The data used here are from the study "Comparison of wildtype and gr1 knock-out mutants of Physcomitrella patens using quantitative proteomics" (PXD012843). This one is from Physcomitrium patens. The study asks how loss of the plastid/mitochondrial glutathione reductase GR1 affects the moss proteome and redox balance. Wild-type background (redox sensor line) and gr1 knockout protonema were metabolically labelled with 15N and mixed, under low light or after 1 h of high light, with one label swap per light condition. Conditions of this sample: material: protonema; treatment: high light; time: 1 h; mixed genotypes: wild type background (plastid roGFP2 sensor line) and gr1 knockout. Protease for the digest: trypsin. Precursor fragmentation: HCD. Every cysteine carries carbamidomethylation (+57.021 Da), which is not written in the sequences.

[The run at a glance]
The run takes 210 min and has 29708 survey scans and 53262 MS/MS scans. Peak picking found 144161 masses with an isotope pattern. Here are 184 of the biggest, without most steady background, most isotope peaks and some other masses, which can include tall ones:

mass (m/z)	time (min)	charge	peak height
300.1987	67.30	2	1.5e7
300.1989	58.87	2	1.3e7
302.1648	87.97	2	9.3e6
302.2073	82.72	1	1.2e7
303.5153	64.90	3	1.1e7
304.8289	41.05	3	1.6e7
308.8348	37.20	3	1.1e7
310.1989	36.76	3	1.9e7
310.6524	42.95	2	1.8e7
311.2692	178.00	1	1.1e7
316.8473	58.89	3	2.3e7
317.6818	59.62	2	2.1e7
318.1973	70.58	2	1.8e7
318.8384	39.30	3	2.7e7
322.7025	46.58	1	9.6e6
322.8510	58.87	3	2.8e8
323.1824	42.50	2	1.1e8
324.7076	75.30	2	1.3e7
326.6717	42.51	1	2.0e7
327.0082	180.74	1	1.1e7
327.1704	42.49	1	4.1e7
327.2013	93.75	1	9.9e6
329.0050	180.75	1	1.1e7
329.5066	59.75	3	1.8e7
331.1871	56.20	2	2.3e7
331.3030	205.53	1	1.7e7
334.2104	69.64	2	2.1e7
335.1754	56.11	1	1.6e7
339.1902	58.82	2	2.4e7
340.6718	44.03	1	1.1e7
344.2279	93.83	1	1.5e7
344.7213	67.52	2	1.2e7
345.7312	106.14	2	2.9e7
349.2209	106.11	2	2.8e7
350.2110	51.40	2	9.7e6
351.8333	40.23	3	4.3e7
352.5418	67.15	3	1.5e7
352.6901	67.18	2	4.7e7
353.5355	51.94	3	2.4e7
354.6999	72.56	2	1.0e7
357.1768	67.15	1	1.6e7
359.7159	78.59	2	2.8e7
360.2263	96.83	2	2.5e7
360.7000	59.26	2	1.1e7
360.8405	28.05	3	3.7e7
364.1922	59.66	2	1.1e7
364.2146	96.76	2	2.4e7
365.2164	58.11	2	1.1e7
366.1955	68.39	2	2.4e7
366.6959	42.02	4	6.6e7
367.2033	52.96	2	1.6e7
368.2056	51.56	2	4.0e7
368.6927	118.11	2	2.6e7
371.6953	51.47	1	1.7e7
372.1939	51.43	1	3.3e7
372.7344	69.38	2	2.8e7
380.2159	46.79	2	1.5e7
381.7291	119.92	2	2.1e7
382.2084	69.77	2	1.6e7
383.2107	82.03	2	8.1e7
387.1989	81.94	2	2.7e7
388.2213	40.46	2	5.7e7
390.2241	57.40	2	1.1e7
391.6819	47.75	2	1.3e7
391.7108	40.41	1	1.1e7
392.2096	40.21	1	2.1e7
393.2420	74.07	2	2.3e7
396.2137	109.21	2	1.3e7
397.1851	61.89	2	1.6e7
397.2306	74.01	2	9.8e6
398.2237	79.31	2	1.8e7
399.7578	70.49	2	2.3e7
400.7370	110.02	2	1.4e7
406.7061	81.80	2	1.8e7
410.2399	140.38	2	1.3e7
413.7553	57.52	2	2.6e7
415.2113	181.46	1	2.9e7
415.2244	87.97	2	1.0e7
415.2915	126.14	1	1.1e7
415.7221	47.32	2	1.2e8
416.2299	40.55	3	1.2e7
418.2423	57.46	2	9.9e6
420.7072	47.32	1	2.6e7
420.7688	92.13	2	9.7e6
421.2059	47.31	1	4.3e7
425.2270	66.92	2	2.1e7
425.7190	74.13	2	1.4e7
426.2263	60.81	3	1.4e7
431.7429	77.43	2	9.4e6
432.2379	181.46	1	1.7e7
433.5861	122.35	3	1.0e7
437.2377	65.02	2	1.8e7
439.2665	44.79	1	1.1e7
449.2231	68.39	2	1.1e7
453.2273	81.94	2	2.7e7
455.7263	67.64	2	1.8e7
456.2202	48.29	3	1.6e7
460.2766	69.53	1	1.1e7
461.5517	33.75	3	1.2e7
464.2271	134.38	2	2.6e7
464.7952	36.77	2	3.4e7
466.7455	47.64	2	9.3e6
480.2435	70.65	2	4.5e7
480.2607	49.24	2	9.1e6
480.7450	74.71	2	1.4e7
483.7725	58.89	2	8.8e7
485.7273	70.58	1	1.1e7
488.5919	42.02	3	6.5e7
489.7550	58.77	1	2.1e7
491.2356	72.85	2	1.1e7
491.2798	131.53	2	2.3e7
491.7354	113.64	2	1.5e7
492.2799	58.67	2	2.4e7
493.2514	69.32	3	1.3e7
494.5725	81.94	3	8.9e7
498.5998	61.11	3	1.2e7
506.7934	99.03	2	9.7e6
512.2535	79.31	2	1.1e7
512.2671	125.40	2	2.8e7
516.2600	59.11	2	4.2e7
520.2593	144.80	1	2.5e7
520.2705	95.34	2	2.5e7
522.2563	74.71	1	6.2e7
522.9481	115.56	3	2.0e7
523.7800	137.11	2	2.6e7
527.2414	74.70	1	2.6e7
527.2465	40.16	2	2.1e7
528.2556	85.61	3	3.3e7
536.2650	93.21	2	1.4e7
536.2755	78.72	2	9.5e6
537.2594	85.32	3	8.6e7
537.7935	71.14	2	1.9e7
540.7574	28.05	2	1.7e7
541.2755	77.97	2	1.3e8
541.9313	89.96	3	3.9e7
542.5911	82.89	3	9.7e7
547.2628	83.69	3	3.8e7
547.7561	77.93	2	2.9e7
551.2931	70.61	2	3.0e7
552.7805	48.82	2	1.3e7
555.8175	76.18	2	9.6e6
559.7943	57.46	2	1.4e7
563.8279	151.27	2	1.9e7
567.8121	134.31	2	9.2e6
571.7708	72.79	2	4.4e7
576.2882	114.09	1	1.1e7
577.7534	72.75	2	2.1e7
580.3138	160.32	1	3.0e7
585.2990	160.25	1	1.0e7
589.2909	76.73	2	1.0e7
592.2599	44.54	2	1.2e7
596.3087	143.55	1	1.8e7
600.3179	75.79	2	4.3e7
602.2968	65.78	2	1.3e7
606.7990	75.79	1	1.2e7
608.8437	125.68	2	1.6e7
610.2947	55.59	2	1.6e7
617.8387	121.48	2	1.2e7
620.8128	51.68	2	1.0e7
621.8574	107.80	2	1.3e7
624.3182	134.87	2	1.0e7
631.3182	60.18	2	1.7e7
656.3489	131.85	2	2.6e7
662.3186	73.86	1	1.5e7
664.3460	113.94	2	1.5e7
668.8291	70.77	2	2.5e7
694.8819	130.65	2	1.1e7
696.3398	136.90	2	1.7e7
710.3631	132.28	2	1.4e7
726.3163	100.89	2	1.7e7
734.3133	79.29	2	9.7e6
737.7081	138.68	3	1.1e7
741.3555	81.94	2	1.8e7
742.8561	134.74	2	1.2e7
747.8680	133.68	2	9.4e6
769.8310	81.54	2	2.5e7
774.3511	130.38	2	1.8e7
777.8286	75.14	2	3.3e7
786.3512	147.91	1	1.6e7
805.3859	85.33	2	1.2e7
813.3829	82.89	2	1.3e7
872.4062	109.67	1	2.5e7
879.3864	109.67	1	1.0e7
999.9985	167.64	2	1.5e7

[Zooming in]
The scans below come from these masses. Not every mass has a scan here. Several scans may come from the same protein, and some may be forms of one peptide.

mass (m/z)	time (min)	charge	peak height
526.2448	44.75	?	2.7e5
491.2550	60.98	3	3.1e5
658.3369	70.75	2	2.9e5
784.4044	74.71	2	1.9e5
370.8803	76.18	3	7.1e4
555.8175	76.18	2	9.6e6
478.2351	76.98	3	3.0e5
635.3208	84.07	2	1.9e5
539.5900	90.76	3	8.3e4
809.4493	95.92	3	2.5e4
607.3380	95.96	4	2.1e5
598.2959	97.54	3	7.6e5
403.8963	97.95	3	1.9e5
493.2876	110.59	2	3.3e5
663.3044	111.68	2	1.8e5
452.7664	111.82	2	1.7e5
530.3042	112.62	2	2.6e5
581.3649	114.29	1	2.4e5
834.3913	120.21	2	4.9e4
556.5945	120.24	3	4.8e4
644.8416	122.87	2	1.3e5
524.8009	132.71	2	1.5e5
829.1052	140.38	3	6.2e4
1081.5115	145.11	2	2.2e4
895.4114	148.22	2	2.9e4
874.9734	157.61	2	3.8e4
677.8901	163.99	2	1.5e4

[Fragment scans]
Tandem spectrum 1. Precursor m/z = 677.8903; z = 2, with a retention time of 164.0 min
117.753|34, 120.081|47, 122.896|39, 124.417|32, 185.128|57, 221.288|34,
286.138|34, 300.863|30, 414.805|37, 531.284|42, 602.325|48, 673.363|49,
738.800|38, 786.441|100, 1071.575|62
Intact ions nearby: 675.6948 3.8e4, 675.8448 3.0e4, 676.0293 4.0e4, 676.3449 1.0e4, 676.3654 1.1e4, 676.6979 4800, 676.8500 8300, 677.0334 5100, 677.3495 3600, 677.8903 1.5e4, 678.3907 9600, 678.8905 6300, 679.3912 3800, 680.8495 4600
Likeliest peptide: LAVDGILAAVGAER
Confidence: strong
Fragment assignments: 786.441: y8 | 1071.575: y11 | 185.128: b2 | 673.363: y7 | 602.325: y6 | 531.284: y5 | 286.138: internal AVD

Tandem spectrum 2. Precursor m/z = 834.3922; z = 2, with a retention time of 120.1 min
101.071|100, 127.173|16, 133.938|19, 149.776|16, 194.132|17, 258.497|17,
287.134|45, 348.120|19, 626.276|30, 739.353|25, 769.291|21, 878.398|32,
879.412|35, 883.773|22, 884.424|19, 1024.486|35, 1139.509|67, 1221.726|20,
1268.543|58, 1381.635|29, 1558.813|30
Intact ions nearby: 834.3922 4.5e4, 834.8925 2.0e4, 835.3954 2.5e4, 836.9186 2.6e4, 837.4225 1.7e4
Likeliest peptide: ASQLEDGDIICYQR
Confidence: strong
Fragment assignments: 101.071: Q immonium | 1139.509: y9 | 1268.543: y10 | 287.134: b3 | 1024.486: y8 | 626.276: y4 | 1381.635: y11 | 739.353: y5

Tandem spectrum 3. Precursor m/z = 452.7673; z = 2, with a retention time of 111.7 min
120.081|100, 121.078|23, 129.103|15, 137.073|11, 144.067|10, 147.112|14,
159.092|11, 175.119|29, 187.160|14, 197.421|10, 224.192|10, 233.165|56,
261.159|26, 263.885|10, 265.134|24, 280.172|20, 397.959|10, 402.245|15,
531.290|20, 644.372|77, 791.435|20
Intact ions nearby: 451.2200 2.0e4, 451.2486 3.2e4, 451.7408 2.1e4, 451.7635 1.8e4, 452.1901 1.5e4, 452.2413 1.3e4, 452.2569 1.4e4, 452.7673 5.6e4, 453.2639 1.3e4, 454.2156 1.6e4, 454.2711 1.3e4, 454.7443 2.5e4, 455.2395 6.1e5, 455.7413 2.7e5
Likeliest peptide: LFLEVQR
Confidence: strong
Fragment assignments: 120.081: F immonium | 644.372: y5 | 233.165: a2 | 175.119: y1 | 261.159: b2 | 531.290: y4 | 791.435: y6 | 402.245: y3

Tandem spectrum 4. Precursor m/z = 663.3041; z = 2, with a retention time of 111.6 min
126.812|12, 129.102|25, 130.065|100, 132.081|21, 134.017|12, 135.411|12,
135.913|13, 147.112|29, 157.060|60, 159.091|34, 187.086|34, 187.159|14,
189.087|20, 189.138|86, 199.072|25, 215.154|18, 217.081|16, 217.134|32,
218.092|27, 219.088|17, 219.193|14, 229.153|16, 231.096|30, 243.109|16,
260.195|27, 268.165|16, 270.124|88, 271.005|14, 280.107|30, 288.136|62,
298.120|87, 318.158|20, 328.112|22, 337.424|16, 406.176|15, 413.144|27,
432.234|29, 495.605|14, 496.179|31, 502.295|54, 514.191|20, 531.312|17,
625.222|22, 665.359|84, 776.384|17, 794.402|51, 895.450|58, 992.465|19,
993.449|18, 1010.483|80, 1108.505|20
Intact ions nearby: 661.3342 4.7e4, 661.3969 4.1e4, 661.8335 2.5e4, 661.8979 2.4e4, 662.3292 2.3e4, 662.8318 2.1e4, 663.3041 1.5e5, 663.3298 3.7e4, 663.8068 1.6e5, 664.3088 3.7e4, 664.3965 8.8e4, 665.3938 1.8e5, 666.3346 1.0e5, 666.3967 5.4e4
Likeliest peptide: EWDTEYNQLK
Confidence: very strong
Fragment assignments: 298.120: b2-H2O | 665.359: y5 | 1010.483: y8 | 288.136: a2 | 895.450: y7 | 502.295: y4 | 794.402: y6 | 159.091: W immonium | 231.096: internal TE | 147.112: y1 | 413.144: b3-H2O | 260.195: y2 | 129.102: y1-H2O | 199.072: internal DT-H2O | 189.087: internal DT-CO | 514.191: b4-H2O | 992.465: y8-H2O | 993.449: y8-NH3 | 776.384: y6-H2O | 243.109: internal NQ | 217.081: internal DT

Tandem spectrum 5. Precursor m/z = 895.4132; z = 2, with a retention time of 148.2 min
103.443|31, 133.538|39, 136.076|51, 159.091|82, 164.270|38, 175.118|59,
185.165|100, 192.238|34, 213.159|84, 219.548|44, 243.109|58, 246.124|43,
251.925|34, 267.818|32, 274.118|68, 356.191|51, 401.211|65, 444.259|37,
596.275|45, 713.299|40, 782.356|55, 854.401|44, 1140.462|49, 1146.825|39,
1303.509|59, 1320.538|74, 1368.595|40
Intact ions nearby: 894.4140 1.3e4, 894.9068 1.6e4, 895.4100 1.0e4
Likeliest peptide: no reliable match

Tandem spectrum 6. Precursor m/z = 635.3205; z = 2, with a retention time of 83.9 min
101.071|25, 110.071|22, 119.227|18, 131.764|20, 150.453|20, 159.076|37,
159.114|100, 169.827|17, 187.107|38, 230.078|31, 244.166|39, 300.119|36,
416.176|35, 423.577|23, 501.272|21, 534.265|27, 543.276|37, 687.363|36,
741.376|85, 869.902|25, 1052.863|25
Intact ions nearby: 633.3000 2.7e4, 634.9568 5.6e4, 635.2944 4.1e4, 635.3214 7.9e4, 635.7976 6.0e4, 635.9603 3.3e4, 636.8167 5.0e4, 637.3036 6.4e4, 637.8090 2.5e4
Likeliest peptide: SVNDLPTPSDPK
Confidence: strong
Fragment assignments: 159.114: a2 | 741.376: y7 | 244.166: y2 | 187.107: b2 | 543.276: y5 | 300.119: internal PSD | 416.176: b4 | 230.078: internal ND

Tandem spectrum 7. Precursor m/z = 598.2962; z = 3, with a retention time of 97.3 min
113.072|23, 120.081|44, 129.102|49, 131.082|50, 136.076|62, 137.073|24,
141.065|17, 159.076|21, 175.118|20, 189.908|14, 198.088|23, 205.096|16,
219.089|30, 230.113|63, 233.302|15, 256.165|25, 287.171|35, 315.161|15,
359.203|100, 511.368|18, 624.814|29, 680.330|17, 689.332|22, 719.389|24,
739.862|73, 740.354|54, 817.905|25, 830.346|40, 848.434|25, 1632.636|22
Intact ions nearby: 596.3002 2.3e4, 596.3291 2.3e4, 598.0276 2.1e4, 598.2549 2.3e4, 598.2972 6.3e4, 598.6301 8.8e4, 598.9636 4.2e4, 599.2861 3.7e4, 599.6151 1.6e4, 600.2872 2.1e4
Likeliest peptide: GTGVTEDFEEQKIPSR
Confidence: strong
Fragment assignments: 359.203: y3 | 739.862: y12++ | 131.082: a2 | 120.081: F immonium | 287.171: a4 | 624.814: y10++ | 817.905: y14++ | 198.088: b3-H2O | 689.332: y11++ | 159.076: b2 | 175.118: y1 | 141.065: b2-H2O | 680.330: y11-H2O++ | 315.161: b4

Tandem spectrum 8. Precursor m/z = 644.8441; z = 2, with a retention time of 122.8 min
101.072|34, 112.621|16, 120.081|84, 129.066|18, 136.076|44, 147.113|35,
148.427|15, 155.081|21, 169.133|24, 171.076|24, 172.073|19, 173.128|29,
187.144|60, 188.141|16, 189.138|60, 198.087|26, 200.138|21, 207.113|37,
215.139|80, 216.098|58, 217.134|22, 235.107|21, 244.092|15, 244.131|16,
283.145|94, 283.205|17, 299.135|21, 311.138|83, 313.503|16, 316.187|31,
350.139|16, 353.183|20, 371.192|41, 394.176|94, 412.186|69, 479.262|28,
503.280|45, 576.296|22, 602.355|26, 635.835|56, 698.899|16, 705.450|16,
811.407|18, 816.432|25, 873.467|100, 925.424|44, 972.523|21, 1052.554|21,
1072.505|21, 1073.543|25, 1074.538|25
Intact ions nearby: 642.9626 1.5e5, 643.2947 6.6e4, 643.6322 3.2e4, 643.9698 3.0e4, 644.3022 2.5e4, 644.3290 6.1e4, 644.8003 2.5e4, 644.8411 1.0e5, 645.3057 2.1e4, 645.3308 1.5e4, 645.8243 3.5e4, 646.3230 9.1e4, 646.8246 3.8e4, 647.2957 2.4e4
Likeliest peptide: QSTVGDVVNELK
Confidence: very strong
Fragment assignments: 873.467: y8 | 216.098: b2 | 635.835: precursor-H2O++ | 503.280: y4 | 371.192: internal VGDV | 147.113: y1 | 101.072: a1 | 602.355: y5 | 198.087: b2-H2O | 816.432: y7 | 299.135: b3-H2O | 972.523: y9

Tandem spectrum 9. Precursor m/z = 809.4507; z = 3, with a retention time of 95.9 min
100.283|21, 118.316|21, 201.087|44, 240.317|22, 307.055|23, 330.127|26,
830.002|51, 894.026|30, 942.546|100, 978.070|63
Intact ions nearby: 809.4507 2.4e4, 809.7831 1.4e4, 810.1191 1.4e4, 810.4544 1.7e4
Likeliest peptide: AEEAAAPGAPVAPVKEEAKPVIGPK
Confidence: strong
Fragment assignments: 942.546: y19++ | 978.070: y20++ | 830.002: y16++ | 201.087: b2 | 894.026: y18++ | 330.127: b3

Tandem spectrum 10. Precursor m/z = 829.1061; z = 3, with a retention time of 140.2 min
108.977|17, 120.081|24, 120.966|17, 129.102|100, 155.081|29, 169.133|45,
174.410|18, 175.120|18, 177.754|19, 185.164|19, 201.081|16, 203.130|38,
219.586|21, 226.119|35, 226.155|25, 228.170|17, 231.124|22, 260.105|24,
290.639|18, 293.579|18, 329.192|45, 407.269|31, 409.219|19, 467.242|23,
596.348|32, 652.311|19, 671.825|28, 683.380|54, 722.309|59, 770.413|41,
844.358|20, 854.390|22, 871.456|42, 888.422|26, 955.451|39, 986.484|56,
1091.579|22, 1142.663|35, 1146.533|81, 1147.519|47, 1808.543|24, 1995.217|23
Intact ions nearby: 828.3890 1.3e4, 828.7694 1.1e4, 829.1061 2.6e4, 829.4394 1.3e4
Likeliest peptide: VKPFTVVGGSLGPVCDTSSPGIGPR as its M+1 isotope
Confidence: strong
Fragment assignments: 1146.533: y11 | 986.484: y10 | 683.380: y7 | 329.192: y3 | 871.456: y9 | 770.413: y8 | 1142.663: b12 | 596.348: y6 | 671.825: y13++ | 120.081: F immonium | 175.120: y1 | 228.170: b2

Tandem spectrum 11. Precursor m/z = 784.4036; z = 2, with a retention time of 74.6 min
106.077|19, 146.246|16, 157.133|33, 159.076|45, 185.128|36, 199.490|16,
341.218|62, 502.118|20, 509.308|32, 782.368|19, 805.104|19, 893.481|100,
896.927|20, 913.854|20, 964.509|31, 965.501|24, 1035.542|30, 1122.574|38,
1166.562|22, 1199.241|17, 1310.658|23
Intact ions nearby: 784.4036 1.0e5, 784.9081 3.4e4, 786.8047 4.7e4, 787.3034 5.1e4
Likeliest peptide: SAVSTSAAPESAPAPPK
Confidence: very strong
Fragment assignments: 893.481: y9 | 341.218: y3 | 159.076: b2 | 1122.574: y12 | 509.308: y5 | 964.509: y10 | 1035.542: y11 | 1310.658: y14

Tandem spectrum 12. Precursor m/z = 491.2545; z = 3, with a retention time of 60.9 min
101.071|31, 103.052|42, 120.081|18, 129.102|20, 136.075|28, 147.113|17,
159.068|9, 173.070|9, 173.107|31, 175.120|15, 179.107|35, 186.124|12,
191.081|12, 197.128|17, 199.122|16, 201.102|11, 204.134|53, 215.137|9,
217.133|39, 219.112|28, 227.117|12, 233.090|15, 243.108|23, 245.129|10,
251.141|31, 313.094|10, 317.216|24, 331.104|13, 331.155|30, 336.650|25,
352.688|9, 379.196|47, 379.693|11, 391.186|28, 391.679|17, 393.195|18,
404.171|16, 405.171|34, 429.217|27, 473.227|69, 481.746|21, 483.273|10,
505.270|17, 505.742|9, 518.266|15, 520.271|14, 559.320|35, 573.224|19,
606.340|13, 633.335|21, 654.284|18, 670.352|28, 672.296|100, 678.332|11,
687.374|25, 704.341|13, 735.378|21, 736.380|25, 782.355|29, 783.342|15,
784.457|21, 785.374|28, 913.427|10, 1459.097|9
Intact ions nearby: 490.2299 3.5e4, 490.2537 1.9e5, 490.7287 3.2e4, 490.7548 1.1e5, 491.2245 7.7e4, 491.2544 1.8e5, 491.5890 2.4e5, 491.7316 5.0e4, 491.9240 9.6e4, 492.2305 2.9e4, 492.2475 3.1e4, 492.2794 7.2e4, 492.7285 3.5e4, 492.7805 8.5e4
Likeliest peptide: VGRDEDLQNQIGK
Confidence: very strong
Fragment assignments: 672.296: b6 | 204.134: y2 | 559.320: y5 | 101.071: Q immonium | 785.374: b7 | 670.352: y6-NH3 | 687.374: y6 | 736.380: precursor++ | 336.650: b6++ | 317.216: y3 | 129.102: a2 | 654.284: b6-H2O | 393.195: b7++ | 147.113: y1 | 186.124: y2-H2O | 678.332: y12-NH3++ | 913.427: b8

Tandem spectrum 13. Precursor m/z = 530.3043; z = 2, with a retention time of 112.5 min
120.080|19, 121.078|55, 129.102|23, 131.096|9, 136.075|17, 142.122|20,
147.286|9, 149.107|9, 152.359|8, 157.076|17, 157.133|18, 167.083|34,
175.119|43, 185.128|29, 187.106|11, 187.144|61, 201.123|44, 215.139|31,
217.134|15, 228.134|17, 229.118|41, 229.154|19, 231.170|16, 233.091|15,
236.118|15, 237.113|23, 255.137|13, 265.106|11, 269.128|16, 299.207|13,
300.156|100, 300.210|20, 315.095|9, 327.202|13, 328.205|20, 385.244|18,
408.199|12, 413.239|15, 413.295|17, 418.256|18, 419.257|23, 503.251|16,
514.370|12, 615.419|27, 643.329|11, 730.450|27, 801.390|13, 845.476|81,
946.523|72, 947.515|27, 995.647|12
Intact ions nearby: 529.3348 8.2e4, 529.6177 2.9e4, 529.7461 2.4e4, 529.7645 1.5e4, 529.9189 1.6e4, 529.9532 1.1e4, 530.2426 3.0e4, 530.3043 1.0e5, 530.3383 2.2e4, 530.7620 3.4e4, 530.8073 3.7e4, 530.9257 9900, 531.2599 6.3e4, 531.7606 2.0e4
Likeliest peptide: ITDDTIILR
Confidence: very strong
Fragment assignments: 845.476: y7 | 946.523: y8 | 187.144: a2 | 175.119: y1 | 215.139: b2 | 615.419: y5 | 730.450: y6 | 299.207: y5-H2O++ | 514.370: y4

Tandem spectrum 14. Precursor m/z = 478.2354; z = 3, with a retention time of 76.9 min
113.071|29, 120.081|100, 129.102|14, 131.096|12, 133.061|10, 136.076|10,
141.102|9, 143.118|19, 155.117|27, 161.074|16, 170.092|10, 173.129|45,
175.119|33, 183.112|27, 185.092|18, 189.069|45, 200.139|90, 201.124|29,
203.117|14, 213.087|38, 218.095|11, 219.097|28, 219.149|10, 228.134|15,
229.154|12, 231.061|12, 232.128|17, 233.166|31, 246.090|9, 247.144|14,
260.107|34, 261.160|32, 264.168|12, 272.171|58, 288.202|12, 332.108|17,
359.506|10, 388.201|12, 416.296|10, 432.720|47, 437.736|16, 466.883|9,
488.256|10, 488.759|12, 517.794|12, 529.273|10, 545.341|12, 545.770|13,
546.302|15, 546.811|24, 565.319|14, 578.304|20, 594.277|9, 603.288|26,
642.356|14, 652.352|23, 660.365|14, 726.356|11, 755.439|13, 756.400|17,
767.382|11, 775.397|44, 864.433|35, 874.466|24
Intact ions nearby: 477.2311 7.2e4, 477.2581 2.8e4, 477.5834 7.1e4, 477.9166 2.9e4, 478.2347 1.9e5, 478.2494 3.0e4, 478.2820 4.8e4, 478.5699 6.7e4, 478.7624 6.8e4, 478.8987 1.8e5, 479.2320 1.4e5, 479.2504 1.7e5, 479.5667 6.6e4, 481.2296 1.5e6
Likeliest peptide: NLDDTVDDEKIR
Confidence: moderate
Alternatives: NLDDTVDDEKLR, very weak
The I/L forms fit the peaks equally well.
Fragment assignments, taking the likeliest candidate: 200.139: a2 | 775.397: y6 | 175.119: y1 | 603.288: y10++ | 874.466: y7 | 332.108: internal DDT | 437.736: y7++ | 228.134: b2 | 642.356: y5-H2O | 660.365: y5 | 545.770: y9++ | 388.201: y6++ | 264.168: y4-H2O++ | 288.202: y2 | 545.341: y4 | 488.759: y8++ iso1 | 488.256: y8++ | 416.296: y3 | 594.277: y10-H2O++

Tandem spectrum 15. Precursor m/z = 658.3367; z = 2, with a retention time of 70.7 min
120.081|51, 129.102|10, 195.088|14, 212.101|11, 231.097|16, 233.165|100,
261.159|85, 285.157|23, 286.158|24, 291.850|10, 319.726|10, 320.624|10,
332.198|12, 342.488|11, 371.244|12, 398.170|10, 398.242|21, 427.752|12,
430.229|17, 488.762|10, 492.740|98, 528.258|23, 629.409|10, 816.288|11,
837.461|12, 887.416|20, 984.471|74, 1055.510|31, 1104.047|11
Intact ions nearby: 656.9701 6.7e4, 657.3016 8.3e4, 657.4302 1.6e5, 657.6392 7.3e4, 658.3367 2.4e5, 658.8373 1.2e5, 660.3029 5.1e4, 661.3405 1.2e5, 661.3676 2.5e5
Likeliest peptide: FLAPNNTQGPEK
Confidence: strong
Fragment assignments: 233.165: a2 | 492.740: y9++ | 261.159: b2 | 984.471: y9 | 120.081: F immonium | 1055.510: y10 | 528.258: y10++ | 887.416: y8 | 430.229: y4 | 332.198: b3 | 212.101: internal PN | 129.102: y1-H2O

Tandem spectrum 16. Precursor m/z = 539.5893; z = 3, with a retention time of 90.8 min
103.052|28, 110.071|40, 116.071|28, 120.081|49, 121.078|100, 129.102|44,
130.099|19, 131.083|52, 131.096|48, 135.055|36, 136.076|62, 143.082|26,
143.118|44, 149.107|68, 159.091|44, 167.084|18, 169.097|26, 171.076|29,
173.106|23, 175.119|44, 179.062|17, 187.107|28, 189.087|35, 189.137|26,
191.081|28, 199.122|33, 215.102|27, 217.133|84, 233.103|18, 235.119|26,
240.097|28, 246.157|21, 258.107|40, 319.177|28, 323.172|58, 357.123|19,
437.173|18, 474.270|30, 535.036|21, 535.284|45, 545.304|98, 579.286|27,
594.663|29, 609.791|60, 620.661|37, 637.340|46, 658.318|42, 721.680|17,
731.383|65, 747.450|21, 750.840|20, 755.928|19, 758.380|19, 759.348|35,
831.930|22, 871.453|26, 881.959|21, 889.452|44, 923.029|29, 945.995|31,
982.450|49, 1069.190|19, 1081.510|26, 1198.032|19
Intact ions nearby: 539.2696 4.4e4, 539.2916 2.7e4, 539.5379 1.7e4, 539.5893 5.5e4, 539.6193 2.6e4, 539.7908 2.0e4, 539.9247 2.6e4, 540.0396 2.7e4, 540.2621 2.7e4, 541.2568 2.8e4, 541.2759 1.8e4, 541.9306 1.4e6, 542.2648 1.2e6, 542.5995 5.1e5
Likeliest peptide: VDSPHVEYTDDAIR
Confidence: very strong
Fragment assignments: 136.076: Y immonium | 609.791: y10++ | 982.450: y8 | 175.119: y1 | 658.318: y11++ | 110.071: H immonium | 759.348: y13++ | 474.270: y4 | 187.107: a2 | 215.102: b2 | 1081.510: y9 | 750.840: y13-NH3++

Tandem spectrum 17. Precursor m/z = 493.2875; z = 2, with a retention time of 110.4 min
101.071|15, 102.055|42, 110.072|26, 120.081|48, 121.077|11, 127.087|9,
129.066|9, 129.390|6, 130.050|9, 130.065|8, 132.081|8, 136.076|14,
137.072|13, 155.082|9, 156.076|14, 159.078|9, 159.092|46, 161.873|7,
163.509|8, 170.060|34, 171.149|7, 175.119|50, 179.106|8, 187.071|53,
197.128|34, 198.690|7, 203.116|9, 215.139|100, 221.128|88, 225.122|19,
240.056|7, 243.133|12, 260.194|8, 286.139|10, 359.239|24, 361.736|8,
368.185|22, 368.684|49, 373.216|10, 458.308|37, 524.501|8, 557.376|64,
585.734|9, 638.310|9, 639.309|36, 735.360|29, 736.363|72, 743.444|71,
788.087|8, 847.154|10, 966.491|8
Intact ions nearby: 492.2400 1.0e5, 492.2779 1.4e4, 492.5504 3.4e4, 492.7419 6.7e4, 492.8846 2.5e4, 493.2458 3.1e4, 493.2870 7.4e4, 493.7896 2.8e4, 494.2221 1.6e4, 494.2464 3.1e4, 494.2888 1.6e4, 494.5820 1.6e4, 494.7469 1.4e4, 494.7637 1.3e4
Likeliest peptide: EIGEVVALR
Confidence: very strong
Fragment assignments: 215.139: a2 | 743.444: y7 | 557.376: y5 | 175.119: y1 | 102.055: a1 | 458.308: y4 | 359.239: y3 | 225.122: b2-H2O | 243.133: b2 | 286.139: internal GEV

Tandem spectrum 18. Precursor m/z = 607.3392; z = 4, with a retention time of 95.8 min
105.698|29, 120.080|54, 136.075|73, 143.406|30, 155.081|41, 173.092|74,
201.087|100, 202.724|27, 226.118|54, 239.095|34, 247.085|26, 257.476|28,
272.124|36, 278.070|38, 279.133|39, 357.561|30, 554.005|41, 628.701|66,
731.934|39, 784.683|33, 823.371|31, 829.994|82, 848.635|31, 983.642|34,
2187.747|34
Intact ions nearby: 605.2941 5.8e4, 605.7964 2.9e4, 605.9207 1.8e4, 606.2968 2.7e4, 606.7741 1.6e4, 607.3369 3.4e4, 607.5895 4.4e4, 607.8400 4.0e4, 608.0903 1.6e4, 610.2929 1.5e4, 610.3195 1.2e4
Likeliest peptide: AEEAAAPGAPVAPVKEEAKPVIGPK
Confidence: weak
Fragment assignments: 201.087: b2 | 829.994: y16++ | 173.092: a2 | 628.701: y19+++ | 226.118: internal APG | 731.934: y14++ | 272.124: internal EAA

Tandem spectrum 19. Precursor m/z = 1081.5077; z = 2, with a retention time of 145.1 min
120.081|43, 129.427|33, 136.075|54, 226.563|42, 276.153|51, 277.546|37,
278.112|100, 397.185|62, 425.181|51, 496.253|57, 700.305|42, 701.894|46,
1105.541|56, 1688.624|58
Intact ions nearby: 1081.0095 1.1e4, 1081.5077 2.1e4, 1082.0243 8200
Likeliest peptide: GYGFVQFEQEESAQTAIEK as its M+1 isotope
Confidence: weak
Fragment assignments: 278.112: b3 | 397.185: a4 | 1105.541: y10 | 136.075: Y immonium | 276.153: y2 | 425.181: b4 | 120.081: F immonium

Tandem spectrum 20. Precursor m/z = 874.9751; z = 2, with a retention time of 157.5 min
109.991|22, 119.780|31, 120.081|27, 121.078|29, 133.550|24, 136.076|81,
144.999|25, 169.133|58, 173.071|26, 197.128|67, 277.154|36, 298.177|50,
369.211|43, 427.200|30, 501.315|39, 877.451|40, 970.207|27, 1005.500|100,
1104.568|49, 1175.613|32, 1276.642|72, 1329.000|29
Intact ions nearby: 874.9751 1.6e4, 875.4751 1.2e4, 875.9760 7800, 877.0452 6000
Likeliest peptide: YLPVTAVQNFDAAALR
Confidence: strong
Fragment assignments: 1005.500: y9 | 136.076: Y immonium | 1276.642: y12 | 197.128: internal PV | 169.133: internal PV-CO | 298.177: internal PVT | 1104.568: y10 | 369.211: internal PVTA | 877.451: y8 | 501.315: y5 | 277.154: b2 | 1175.613: y11 | 120.081: F immonium

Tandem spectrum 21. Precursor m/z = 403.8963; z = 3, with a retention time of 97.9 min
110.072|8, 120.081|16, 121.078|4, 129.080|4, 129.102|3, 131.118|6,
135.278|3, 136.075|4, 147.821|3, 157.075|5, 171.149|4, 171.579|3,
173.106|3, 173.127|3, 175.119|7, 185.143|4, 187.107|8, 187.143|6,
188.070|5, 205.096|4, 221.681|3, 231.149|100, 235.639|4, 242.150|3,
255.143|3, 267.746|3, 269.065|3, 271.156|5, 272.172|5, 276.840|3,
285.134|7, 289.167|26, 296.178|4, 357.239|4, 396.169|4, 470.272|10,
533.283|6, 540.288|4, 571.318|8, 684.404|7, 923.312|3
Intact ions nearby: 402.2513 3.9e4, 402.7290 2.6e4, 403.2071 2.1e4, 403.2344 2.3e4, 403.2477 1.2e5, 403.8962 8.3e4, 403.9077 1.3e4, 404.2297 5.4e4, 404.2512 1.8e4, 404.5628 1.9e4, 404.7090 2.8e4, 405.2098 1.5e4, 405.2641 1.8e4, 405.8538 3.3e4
Likeliest peptide: LQFHLTPTPR
Confidence: very strong
Fragment assignments: 120.081: F immonium | 470.272: y4 | 110.072: H immonium | 571.318: y5 | 684.404: y6 | 175.119: y1 | 272.172: y2 | 540.288: y9-NH3++ | 235.639: y4++ | 255.143: y2-NH3 | 242.150: b2

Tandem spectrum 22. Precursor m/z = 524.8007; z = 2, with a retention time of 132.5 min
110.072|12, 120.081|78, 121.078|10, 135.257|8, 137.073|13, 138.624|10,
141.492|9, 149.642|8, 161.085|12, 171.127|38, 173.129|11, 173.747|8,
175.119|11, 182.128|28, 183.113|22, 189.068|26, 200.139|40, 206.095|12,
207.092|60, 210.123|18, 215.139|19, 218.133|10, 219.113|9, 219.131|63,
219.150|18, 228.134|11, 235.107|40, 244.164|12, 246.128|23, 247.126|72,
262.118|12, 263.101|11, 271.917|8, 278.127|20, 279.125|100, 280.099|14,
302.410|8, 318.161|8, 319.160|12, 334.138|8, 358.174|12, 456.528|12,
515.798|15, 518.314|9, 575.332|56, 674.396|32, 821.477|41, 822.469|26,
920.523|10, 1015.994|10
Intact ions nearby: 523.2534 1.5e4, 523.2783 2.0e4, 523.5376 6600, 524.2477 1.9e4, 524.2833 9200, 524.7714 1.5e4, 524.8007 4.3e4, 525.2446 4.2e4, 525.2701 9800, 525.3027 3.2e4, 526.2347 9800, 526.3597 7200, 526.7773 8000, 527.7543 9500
Likeliest peptide: QVFVGPFVR
Confidence: very strong
Fragment assignments: 120.081: F immonium | 575.332: y5 | 821.477: y7 | 200.139: a2 | 674.396: y6 | 210.123: b2-H2O | 515.798: precursor-H2O++ | 358.174: b3-NH3 | 175.119: y1 | 228.134: b2 | 920.523: y8 | 518.314: y4

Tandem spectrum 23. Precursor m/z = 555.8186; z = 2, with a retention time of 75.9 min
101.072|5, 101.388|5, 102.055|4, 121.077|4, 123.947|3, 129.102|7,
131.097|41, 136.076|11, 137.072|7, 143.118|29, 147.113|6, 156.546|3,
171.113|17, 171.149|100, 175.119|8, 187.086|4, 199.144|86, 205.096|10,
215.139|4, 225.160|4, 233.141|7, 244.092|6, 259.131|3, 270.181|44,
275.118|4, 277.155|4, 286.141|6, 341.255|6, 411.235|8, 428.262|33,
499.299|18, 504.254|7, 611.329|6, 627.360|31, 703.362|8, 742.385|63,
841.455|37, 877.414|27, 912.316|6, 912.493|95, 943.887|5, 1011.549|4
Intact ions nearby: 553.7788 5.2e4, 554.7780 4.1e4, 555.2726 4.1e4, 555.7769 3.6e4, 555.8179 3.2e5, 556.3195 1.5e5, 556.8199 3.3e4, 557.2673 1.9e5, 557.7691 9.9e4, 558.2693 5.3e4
Likeliest peptide: VVAVDQAPGVR
Confidence: very strong
Fragment assignments: 171.149: a2 | 912.493: y9 | 199.144: b2 | 742.385: y7 | 270.181: b3 | 841.455: y8 | 428.262: y4 | 627.360: y6 | 143.118: internal VA-CO | 499.299: y5 | 171.113: internal VA | 175.119: y1 | 411.235: y4-NH3 | 244.092: internal DQ | 286.141: internal AVD | 101.072: Q immonium | 1011.549: y10

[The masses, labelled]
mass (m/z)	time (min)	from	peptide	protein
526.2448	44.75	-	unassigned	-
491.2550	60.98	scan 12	VGRDEDLQNQIGK	ubiquitinyl hydrolase 1 (A0A7I4A7G7)
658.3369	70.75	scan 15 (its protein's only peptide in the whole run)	FLAPNNTQGPEK	ndhC (rests on one peptide)
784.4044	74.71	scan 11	SAVSTSAAPESAPAPPK	Flavodoxin-like domain-containing protein (A9RYP3)
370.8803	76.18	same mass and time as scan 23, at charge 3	VVAVDQAPGVR	Uncharacterized protein (A0A2K1ITG5)
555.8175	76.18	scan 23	VVAVDQAPGVR	Uncharacterized protein (A0A2K1ITG5)
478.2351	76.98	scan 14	NLDDTVDDEKIR (I or L uncertain)	a variant or close relative of Polyadenylate-binding protein (A9SVZ7)
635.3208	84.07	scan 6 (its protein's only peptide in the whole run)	SVNDLPTPSDPK	Predicted protein (A9U4V5) (rests on one peptide)
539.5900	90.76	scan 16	VDSPHVEYTDDAIR	a variant or close relative of inositol-3-phosphate synthase (A9S873)
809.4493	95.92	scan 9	AEEAAAPGAPVAPVKEEAKPVIGPK	Uncharacterized protein (A0A2K1ITG5)
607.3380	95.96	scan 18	AEEAAAPGAPVAPVKEEAKPVIGPK (uncertain)	Uncharacterized protein (A0A2K1ITG5), if the peptide is right
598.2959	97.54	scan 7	GTGVTEDFEEQKIPSR	Photosynthesis system II assembly factor Ycf48/Hcf136-like domain-containing protein (A0A2K1JCF0)
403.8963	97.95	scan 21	LQFHLTPTPR	Flavodoxin-like domain-containing protein (A9RYP3)
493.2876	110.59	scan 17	EIGEVVALR	Phosphatidic acid phosphatase type 2/haloperoxidase domain-containing protein (A9TAS6)
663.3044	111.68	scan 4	EWDTEYNQLK	Phosphatidic acid phosphatase type 2/haloperoxidase domain-containing protein (A9TAS6)
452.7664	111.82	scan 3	LFLEVQR	ubiquitinyl hydrolase 1 (A0A7I4A7G7)
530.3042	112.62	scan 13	ITDDTIILR	Flavodoxin-like domain-containing protein (A9RYP3)
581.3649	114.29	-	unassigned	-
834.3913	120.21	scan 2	ASQLEDGDIICYQR	ubiquitinyl hydrolase 1 (A0A7I4A7G7)
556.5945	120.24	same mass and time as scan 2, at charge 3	ASQLEDGDIICYQR	ubiquitinyl hydrolase 1 (A0A7I4A7G7)
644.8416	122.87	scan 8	QSTVGDVVNELK	ubiquitinyl hydrolase 1 (A0A7I4A7G7)
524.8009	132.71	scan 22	QVFVGPFVR	Polyadenylate-binding protein (A9SVZ7)
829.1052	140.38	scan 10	VKPFTVVGGSLGPVCDTSSPGIGPR as its M+1 isotope	Phosphatidic acid phosphatase type 2/haloperoxidase domain-containing protein (A9TAS6)
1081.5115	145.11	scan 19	GYGFVQFEQEESAQTAIEK as its M+1 isotope (uncertain)	Polyadenylate-binding protein (A9SVZ7), if the peptide is right
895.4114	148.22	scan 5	unassigned	-
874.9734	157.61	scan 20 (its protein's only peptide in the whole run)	YLPVTAVQNFDAAALR	Plastid lipid-associated protein/fibrillin conserved domain-containing protein (A0A2K1K8B0) (rests on one peptide)
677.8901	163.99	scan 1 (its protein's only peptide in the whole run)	LAVDGILAAVGAER	Ubiquitin carboxyl-terminal hydrolase (A0A2K1IYT1) (rests on one peptide)

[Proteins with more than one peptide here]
- Scans 2, 3, 8 and 12: 4 peptides of ubiquitinyl hydrolase 1 (LOC112288942, A0A7I4A7G7). These scans cover residues 567-579, 665-671, 762-775 and 927-938 of its 1118 residues.
- Scans 4, 10 and 17: 3 peptides of Phosphatidic acid phosphatase type 2/haloperoxidase domain-containing protein (LOC112283674, A9TAS6). These scans cover residues 134-142, 223-232 and 371-395 of its 476 residues.
- Scans 9 and 23: 2 peptides of Uncharacterized protein (LOC112273668, A0A2K1ITG5). These scans cover residues 109-133 and 154-164 of its 193 residues. Scan 18 may belong here too.
- Scans 11, 13 and 21: 3 peptides of Flavodoxin-like domain-containing protein (LOC112291487, A9RYP3). These scans cover residues 70-86, 96-104 and 237-246 of its 723 residues.
- Scans 14 and 22: 2 peptides of Polyadenylate-binding protein (LOC112291280, A9SVZ7) or of its close relatives. Scan 19 may belong here too.